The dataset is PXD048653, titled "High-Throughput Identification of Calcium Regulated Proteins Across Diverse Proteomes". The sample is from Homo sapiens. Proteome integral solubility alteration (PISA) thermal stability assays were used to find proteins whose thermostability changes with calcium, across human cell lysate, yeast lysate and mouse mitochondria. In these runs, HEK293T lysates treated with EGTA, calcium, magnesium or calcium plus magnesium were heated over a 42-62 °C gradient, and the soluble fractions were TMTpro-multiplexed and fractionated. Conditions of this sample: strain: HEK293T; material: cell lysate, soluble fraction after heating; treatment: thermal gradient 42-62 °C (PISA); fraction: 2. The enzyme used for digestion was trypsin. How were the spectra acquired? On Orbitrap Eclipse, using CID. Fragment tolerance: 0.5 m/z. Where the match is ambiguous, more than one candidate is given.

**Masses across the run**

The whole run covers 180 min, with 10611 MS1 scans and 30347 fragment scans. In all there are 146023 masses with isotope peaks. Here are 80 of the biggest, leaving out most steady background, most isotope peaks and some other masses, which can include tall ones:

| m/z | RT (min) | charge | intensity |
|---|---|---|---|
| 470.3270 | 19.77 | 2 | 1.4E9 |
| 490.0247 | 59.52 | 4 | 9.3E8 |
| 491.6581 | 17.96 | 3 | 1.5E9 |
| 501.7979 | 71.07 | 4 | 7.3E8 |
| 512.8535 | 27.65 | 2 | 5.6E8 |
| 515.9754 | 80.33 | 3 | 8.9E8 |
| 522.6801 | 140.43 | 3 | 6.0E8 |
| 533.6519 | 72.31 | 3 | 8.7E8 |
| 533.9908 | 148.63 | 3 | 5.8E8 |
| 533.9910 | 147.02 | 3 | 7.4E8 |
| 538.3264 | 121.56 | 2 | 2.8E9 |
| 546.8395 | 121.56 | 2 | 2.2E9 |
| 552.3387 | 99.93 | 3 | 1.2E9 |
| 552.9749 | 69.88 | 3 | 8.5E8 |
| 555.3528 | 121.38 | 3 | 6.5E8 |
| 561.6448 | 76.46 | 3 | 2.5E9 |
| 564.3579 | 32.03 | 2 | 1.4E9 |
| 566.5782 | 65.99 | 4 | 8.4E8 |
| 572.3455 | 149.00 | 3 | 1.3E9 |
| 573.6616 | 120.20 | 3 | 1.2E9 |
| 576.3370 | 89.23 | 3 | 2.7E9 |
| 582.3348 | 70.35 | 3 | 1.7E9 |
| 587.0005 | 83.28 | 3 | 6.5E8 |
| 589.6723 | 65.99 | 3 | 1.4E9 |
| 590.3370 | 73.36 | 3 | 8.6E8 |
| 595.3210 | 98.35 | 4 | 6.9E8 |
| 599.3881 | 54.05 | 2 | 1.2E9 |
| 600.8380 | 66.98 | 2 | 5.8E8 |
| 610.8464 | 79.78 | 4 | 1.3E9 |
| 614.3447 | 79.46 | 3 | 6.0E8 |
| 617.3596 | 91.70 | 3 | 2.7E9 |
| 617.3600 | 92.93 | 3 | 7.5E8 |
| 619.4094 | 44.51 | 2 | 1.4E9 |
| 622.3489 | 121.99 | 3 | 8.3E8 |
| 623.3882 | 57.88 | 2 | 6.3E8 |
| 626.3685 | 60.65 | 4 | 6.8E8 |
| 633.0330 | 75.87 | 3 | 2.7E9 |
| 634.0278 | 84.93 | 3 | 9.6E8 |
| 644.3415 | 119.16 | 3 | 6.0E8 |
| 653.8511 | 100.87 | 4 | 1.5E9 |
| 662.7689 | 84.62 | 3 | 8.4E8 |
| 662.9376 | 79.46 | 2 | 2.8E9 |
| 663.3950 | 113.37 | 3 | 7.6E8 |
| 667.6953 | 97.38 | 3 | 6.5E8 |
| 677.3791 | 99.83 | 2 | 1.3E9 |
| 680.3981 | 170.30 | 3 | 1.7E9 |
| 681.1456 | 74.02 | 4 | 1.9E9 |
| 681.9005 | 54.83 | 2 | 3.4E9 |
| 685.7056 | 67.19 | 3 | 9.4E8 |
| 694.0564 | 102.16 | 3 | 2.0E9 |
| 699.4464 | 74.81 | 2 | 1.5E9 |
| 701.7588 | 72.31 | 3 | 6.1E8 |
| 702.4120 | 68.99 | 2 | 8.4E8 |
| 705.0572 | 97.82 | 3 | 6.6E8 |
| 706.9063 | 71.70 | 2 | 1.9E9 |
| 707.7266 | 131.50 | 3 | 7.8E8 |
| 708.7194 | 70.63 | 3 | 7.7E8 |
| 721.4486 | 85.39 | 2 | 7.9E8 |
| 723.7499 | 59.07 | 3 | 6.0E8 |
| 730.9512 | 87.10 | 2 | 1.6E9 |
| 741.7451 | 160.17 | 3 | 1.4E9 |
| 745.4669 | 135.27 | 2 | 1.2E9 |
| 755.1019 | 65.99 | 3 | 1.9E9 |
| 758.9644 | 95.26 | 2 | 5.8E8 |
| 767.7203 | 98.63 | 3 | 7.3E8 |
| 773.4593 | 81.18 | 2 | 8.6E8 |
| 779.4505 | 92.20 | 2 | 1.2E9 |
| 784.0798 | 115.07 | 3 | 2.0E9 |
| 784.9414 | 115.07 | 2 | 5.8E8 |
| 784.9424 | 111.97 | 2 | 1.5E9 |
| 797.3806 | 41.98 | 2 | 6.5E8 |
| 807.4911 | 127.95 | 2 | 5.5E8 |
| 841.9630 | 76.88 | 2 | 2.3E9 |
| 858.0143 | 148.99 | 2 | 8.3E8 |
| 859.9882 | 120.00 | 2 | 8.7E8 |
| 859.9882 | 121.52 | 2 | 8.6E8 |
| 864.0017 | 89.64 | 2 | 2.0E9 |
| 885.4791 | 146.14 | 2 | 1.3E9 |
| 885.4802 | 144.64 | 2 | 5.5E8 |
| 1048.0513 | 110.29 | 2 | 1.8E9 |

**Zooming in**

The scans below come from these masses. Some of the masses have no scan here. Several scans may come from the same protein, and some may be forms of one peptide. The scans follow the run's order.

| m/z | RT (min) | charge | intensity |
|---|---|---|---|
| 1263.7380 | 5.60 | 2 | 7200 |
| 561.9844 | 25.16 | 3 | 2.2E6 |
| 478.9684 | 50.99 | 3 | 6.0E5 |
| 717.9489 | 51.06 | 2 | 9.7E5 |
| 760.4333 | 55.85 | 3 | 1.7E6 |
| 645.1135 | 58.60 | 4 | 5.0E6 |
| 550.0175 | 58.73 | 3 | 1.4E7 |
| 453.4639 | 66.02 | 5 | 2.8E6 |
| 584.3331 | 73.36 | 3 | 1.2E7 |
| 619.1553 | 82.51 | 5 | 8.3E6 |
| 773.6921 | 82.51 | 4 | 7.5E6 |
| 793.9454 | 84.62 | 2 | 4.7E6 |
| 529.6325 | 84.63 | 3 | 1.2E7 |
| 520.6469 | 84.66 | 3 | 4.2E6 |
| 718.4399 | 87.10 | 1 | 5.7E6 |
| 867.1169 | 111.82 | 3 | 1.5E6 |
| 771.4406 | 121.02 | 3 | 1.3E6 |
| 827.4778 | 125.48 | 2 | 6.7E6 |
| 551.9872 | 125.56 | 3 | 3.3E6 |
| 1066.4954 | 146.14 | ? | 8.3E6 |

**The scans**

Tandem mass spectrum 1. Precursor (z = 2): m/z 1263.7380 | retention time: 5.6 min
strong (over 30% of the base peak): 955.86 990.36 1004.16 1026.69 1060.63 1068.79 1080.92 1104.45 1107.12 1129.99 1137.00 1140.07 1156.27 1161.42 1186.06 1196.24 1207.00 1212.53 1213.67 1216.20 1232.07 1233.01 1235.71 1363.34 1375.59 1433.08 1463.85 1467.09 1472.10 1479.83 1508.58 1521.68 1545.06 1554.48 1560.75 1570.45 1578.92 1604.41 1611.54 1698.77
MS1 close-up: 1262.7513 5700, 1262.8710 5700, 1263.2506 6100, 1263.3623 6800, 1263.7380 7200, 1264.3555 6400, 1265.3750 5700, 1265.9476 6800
Fragment matches: none made
Peptide matches: no peptide assigned

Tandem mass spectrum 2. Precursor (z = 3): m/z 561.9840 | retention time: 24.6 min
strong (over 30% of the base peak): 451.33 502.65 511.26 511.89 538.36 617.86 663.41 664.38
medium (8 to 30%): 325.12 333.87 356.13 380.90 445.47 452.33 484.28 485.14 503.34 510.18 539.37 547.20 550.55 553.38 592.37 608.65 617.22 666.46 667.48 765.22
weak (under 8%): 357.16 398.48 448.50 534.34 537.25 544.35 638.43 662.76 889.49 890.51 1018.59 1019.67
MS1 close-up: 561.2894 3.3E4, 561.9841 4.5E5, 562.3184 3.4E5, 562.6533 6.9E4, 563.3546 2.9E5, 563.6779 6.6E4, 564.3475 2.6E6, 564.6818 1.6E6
Fragment matches:
451.33 y1
538.36 y2
666.46 y3
333.87 y3 2+
398.48 y4 2+
511.26 y6 2+
547.20 y7 2+
592.37 b3
663.41 b4
380.90 b5 2+
889.49 b6
445.47 b6 2+
1018.59 b7
510.18 b7 2+
617.22 b9 2+
452.33 y1 isotope
539.37 y2 isotope
Peptide matches:
#1 [TMTpro]-SSIAPEEQSK[TMTpro] (almost certain, 99%)
Protein: Protein lin-28 homolog B (LIN28B, Q6ZN17)

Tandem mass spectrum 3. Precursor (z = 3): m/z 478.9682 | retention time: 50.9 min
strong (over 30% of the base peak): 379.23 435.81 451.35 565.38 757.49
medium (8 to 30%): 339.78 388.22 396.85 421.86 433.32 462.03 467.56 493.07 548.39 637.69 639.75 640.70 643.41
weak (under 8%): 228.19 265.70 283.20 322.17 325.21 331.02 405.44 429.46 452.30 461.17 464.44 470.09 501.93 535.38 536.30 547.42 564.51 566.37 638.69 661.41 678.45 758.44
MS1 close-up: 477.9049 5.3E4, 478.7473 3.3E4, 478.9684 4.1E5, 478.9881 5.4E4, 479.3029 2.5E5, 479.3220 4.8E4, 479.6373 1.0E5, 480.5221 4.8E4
Fragment matches:
451.35 y1
565.38 y2
283.20 y2 2+
678.45 y3
339.78 y3 2+
396.85 y4 2+
501.93 y6 2+
433.32 b2
643.41 b4
757.49 b5
379.23 b5 2+
435.81 b6 2+
493.07 b7 2+
547.42 y2-H2O
548.39 y2-NH3
661.41 y3-NH3
452.30 y1 isotope
566.37 y2 isotope
758.44 b5 isotope
Peptide matches:
#1 [TMTpro]-GAPLNINK[TMTpro] (almost certain, 99%)
Protein: TBC1 domain family member 5 (TBC1D5, Q92609)

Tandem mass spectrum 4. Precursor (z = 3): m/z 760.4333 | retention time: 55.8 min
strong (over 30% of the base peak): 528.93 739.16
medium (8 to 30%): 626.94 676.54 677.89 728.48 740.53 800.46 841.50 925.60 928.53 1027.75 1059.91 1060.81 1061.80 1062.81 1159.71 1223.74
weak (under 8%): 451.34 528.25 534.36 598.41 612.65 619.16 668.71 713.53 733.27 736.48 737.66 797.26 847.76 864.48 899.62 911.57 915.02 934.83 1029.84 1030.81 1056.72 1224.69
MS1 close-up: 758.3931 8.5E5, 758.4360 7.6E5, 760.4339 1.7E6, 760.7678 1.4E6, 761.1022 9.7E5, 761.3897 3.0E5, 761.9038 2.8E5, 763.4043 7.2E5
Fragment matches:
451.34 y1
598.41 y2
713.53 y3
800.46 y4
928.53 y5
1027.75 y6
1223.74 y8
612.65 y8 2+
1056.72 b4
528.93 b4 2+
626.94 b6 2+
676.54 b7 2+
740.53 b8 2+
841.50 b10 2+
915.02 b11 2+
911.57 y5-NH3
1224.69 y8 isotope
Peptide matches:
#1 [TMTpro]-K[TMTpro]FGDPVVQSDM[Oxidation]K[TMTpro] (almost certain, 99%)
Protein: Heat shock 70 kDa protein 1A (HSPA1A, P0DMV8)

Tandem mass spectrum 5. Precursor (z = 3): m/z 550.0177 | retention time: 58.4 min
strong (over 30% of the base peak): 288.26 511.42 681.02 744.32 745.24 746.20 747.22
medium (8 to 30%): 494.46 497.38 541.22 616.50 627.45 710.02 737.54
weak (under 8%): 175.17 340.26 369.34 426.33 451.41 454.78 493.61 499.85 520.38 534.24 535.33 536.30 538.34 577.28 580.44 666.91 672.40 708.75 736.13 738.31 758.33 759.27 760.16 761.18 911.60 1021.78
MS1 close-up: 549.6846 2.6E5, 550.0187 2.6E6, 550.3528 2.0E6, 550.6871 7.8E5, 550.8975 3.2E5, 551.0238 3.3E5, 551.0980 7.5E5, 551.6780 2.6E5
Fragment matches:
175.17 y1
288.26 y2
627.45 y5
911.60 y8
369.34 b1 2+
426.33 b2 2+
1021.78 b4
511.42 b4 2+
616.50 b6 2+
681.02 b7 2+
737.54 b1 or b8 2+
Peptide matches:
#1 [TMTpro]-K[TMTpro]NGIPLELR (almost certain, 99%)
Protein: Glutathione S-transferase theta-2B (GSTT2B, P0CG30) (or a close relative)

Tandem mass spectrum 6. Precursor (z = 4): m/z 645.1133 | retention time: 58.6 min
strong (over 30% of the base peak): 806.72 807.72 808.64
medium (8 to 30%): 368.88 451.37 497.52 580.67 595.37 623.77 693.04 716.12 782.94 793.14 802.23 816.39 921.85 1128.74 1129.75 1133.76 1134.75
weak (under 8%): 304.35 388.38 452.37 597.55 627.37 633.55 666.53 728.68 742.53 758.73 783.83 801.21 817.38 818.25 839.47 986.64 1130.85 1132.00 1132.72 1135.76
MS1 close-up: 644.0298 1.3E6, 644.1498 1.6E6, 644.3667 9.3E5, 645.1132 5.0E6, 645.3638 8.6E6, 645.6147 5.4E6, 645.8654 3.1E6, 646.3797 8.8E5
Fragment matches:
451.37 y1
304.35 y2 2+
497.52 y5 2+
597.55 y7 2+
580.67 y9 3+
623.77 y10 3+
666.53 y11 3+
839.47 b4
693.04 b6 2+
728.68 b7 2+
793.14 b8 2+
921.85 b10 2+
368.88 y3 2+ or y6-H2O 3+
Peptide matches:
#1 [TMTpro]-FEEEIK[TMTpro]AEQEERK[TMTpro] (almost certain, 99%)
Protein: EF-hand domain-containing protein D2 (EFHD2, Q96C19)

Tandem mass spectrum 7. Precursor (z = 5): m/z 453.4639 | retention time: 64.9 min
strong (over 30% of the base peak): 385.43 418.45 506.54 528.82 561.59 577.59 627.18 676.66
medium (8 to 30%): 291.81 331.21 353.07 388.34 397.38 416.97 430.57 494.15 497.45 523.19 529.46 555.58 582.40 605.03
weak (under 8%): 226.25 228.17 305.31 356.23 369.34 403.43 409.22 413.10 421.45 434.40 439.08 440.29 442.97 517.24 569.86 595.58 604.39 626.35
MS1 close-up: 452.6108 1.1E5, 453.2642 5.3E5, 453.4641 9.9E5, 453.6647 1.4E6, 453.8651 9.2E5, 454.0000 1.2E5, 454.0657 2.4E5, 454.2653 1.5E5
Relative to scan 4, this peptide measures about 15.99 Da lighter. The peaks in common include that scan's b4 2+, b6 2+ and b7 2+. Shifted by that mass, divided by the ion's charge: that scan's y2 to 582.40, y8 2+ to 604.39.
Fragment matches:
226.25 y1 2+
582.40 y2
291.81 y2 2+
506.54 y6 2+
604.39 y8 2+
369.34 b1 2+
442.97 b2 2+
528.82 b4 2+
577.59 b5 2+
627.18 b6 2+
676.66 b7 2+
497.45 y6-H2O 2+
Peptide matches:
#1 [TMTpro]-K[TMTpro]FGDPVVQSDMK[TMTpro] (almost certain, 99%)
Protein: Heat shock 70 kDa protein 1A (HSPA1A, P0DMV8)

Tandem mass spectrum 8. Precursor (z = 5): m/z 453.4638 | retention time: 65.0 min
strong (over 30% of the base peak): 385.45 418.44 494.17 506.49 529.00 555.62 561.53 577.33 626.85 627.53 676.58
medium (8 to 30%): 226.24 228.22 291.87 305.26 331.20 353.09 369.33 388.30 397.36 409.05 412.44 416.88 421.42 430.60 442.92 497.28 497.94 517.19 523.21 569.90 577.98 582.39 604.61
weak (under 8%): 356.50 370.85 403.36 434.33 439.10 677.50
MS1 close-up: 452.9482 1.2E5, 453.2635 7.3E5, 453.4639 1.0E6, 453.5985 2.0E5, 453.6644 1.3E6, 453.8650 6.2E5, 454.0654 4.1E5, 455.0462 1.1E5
Same precursor as scan 7 and at about the same time. The peaks in common include scan 7's b5 2+, b6 2+, b7 2+, y1 2+, y2, y2 2+, y6 2+ and y8 2+.
Fragment matches:
226.24 y1 2+
582.39 y2
291.87 y2 2+
506.49 y6 2+
555.62 y7 2+
604.61 y8 2+
369.33 b1 2+
442.92 b2 2+
529.00 b4 2+
577.33 b5 2+
626.85 b6 2+
676.58 b7 2+
434.33 y1-NH3
Peptide matches:
#1 [TMTpro]-K[TMTpro]FGDPVVQSDMK[TMTpro] (almost certain, 99%)
Protein: Heat shock 70 kDa protein 1A (HSPA1A, P0DMV8)

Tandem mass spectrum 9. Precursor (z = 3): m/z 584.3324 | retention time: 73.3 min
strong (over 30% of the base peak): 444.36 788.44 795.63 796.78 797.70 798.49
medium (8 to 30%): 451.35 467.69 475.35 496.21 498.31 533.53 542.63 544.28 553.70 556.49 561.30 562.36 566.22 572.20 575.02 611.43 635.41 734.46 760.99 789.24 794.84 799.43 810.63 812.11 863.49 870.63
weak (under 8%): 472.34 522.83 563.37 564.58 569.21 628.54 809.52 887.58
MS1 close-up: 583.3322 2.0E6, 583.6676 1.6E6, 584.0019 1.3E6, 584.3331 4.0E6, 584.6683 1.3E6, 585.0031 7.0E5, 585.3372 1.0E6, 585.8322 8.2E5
Fragment matches:
444.36 y3
628.54 y5
887.58 y8
475.35 b2
635.41 b3
734.46 b4
863.49 b5
467.69 b6 2+
496.21 b7 2+
788.44 b12 2+
498.31 y4-NH3
611.43 y5-NH3
Peptide matches:
#1 [TMTpro]-AVC[Carbamidomethyl]VEAGMIALRR isolated at M+1 (almost certain, 99%)
Protein: 26S proteasome regulatory subunit 6A (PSMC3, P17980)

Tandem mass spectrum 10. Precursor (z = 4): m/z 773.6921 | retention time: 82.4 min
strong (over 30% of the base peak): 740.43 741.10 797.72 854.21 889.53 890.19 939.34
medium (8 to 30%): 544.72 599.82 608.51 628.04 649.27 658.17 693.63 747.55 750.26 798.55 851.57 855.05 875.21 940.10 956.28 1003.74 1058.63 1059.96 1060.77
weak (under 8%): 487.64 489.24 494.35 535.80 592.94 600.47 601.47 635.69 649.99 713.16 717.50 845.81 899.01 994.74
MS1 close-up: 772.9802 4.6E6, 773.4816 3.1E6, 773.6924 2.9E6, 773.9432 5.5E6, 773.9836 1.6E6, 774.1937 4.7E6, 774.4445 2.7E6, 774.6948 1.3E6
Fragment matches:
628.04 y8 2+
740.43 y10 2+
797.72 y11 2+
854.21 y12 2+
889.53 y13 2+
939.34 y14 2+
1059.96 y16 2+
875.21 y18 3+
544.72 b8 2+
608.51 b9 2+
658.17 b10 2+
693.63 b11 2+
750.26 b12 2+
Peptide matches:
#1 LIGDAAK[TMTpro]NQVALNPQNTVFDAK[TMTpro]R (almost certain, 99%)
Protein: Heat shock 70 kDa protein 1A (HSPA1A, P0DMV8)

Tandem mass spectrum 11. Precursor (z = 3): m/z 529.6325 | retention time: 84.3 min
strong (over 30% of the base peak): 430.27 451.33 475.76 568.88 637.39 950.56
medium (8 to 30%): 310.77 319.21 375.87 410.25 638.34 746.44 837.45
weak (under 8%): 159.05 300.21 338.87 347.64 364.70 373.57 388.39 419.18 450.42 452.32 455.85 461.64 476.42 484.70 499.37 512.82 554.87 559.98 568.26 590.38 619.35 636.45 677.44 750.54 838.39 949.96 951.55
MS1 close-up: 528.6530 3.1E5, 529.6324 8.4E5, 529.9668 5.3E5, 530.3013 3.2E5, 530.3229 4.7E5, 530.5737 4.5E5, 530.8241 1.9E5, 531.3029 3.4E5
Fragment matches:
451.33 y1
637.39 y2
319.21 y2 2+
750.54 y3
375.87 y3 2+
455.85 y4 2+
590.38 b3
677.44 b4
837.45 b5
419.18 b5 2+
950.56 b6
475.76 b6 2+
568.88 b7 2+
619.35 y2-H2O
410.25 b5-H2O 2+
559.98 b7-H2O 2+
159.05 imm(W)
452.32 y1 isotope
638.34 y2 isotope
838.39 b5 isotope
951.55 b6 isotope
Peptide matches:
#1 [TMTpro]-ADVSC[Carbamidomethyl]LWK[TMTpro] (almost certain, 99%)
Protein: Superkiller complex protein 3 (SKIC3, Q6PGP7)

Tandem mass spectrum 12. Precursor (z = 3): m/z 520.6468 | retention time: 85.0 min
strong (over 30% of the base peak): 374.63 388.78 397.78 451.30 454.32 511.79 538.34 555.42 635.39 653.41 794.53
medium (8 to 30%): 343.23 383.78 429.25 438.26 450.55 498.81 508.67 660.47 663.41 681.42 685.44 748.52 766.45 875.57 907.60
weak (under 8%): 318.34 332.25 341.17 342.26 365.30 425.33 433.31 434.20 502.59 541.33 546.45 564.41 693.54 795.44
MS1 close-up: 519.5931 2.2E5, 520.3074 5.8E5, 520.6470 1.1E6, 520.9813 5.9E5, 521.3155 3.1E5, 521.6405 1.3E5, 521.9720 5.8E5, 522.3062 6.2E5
Fragment matches:
451.30 y1
538.34 y2
653.41 y3
766.45 y4
383.78 y4 2+
564.41 y7 2+
681.42 b3
794.53 b4
397.78 b4 2+
907.60 b5
454.32 b5 2+
511.79 b6 2+
555.42 b7 2+
635.39 y3-H2O
663.41 b3-H2O
388.78 b4-H2O 2+
546.45 b7-H2O 2+
795.44 b4 isotope
Peptide matches:
#1 [TMTpro]-QFTILDSK[TMTpro] (almost certain, 99%)
Protein: Cyclic GMP-AMP phosphodiesterase SMPDL3A (SMPDL3A, Q92484)

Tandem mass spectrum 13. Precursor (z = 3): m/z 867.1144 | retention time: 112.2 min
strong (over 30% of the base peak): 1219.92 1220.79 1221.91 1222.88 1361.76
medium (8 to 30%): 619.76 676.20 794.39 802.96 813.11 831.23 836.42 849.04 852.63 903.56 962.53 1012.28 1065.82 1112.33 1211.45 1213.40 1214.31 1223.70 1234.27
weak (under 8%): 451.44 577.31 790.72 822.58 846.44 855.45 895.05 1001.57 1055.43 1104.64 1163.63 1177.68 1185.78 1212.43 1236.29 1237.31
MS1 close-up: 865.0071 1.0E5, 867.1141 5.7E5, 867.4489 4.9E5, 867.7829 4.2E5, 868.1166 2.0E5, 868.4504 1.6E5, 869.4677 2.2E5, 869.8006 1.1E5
Fragment matches:
577.31 y5
676.20 y6
1163.63 y10
1361.76 y12
802.96 y14 2+
846.44 y15 2+
903.56 y16 2+
1104.64 y19 2+
794.39 b4
619.76 b8 2+
813.11 b12 2+
962.53 b14 2+
1012.28 b15 2+
1055.43 b16 2+
1177.68 b18 2+
1213.40 b19 2+
1112.33 b17-H2O 2+
Peptide matches:
#1 [TMTpro]-SC[Carbamidomethyl]LENSSRPTSTIWVSMLAR (almost certain, 99%)
Protein: DNA-directed RNA polymerase II subunit RPB2 (POLR2B, P30876)

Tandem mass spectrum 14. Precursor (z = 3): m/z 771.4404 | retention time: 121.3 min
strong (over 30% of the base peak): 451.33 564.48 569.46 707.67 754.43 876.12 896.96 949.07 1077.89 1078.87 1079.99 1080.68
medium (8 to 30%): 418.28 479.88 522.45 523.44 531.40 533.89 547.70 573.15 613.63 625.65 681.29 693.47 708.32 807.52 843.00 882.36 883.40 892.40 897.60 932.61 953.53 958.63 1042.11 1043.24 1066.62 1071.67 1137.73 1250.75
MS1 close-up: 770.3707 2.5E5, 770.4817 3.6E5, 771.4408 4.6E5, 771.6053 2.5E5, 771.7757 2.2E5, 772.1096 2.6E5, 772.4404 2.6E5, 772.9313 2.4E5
Fragment matches: none made
Peptide matches: no confident match

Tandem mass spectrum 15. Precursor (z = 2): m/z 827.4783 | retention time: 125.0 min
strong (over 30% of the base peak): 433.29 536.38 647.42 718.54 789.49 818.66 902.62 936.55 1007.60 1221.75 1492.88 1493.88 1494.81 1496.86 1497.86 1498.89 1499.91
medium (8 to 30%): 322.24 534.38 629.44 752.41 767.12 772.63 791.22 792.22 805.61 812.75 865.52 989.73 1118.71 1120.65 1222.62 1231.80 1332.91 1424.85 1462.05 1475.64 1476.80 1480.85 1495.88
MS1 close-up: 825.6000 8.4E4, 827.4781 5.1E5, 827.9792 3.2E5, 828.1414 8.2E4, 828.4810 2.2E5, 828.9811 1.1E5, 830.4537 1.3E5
Fragment matches:
322.24 y2
536.38 y4
752.41 y6
865.52 y7
936.55 y8
1007.60 y9
1120.65 y10
1221.75 y11
433.29 b1
534.38 b2
647.42 b3
718.54 b4
789.49 b5
902.62 b6
989.73 b7
1118.71 b8
1231.80 b9
1332.91 b10
629.44 b3-H2O
772.63 b5-NH3
818.66 p-H2O 2+
1222.62 y11 isotope
Peptide matches:
#1 [TMTpro]-QTIAAISELTFR (almost certain, 99%)
Protein: Centromere protein S (CENPS, Q8N2Z9)

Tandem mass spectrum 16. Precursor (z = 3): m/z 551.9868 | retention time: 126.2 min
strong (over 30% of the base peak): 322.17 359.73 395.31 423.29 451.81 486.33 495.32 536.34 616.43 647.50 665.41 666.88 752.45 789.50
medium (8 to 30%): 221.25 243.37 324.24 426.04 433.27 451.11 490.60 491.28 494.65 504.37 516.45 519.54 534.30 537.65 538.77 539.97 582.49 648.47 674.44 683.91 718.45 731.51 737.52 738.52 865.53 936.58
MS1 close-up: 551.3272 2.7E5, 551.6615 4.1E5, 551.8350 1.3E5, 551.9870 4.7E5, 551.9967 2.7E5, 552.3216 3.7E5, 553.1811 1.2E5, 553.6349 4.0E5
Same neutral mass as scan 15, in a different charge state. Recurring here: that scan's b3, b4, b5, y2, y4, y6, y7 and y8.
Fragment matches:
322.17 y2
423.29 y3
536.34 y4
665.41 y5
752.45 y6
865.53 y7
936.58 y8
504.37 y9 2+
534.30 b2
647.50 b3
718.45 b4
789.50 b5
451.81 b6 2+
495.32 b7 2+
616.43 b9 2+
666.88 b10 2+
486.33 b7-H2O 2+
731.51 b11-H2O 2+
433.27 b1 or y7 2+
648.47 b3 isotope
Peptide matches:
#1 [TMTpro]-QTIAAISELTFR (almost certain, 99%)
Protein: Centromere protein S (CENPS, Q8N2Z9)

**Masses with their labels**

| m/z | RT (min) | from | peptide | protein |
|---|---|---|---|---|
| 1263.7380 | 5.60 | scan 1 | not assigned | - |
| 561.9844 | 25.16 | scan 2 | [TMTpro]-SSIAPEEQSK[TMTpro] | LIN28B |
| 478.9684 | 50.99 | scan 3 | [TMTpro]-GAPLNINK[TMTpro] | TBC1D5 |
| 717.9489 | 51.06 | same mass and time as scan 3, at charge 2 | [TMTpro]-GAPLNINK[TMTpro] | TBC1D5 |
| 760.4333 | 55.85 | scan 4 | [TMTpro]-K[TMTpro]FGDPVVQSDM[Oxidation]K[TMTpro] | HSPA1A |
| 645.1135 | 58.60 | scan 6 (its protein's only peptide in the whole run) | [TMTpro]-FEEEIK[TMTpro]AEQEERK[TMTpro] | EFHD2 (rests on one peptide) |
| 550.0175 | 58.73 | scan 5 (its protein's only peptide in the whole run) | [TMTpro]-K[TMTpro]NGIPLELR | GSTT2B (or a close relative) (rests on one peptide) |
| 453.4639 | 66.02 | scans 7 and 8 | [TMTpro]-K[TMTpro]FGDPVVQSDMK[TMTpro] | HSPA1A |
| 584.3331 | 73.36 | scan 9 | [TMTpro]-AVC[Carbamidomethyl]VEAGMIALRR isolated at M+1 | PSMC3 |
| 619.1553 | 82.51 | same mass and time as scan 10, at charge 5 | LIGDAAK[TMTpro]NQVALNPQNTVFDAK[TMTpro]R | HSPA1A |
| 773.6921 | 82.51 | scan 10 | LIGDAAK[TMTpro]NQVALNPQNTVFDAK[TMTpro]R | HSPA1A |
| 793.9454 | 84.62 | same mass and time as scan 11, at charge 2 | [TMTpro]-ADVSC[Carbamidomethyl]LWK[TMTpro] | SKIC3 |
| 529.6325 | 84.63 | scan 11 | [TMTpro]-ADVSC[Carbamidomethyl]LWK[TMTpro] | SKIC3 |
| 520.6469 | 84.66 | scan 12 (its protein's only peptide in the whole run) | [TMTpro]-QFTILDSK[TMTpro] | SMPDL3A (rests on one peptide) |
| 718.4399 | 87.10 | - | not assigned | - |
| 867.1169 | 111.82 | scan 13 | [TMTpro]-SC[Carbamidomethyl]LENSSRPTSTIWVSMLAR | POLR2B |
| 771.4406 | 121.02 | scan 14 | not assigned | - |
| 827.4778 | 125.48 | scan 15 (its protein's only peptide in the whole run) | [TMTpro]-QTIAAISELTFR | CENPS (rests on one peptide) |
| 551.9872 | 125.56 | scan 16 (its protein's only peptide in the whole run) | [TMTpro]-QTIAAISELTFR | CENPS (rests on one peptide) |
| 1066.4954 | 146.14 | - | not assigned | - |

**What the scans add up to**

- Scans 4, 7, 8 and 10: 2 peptides of Heat shock 70 kDa protein 1A (HSPA1A, P0DMV8). These scans cover residues 50-72 and 77-88 of its 641 residues.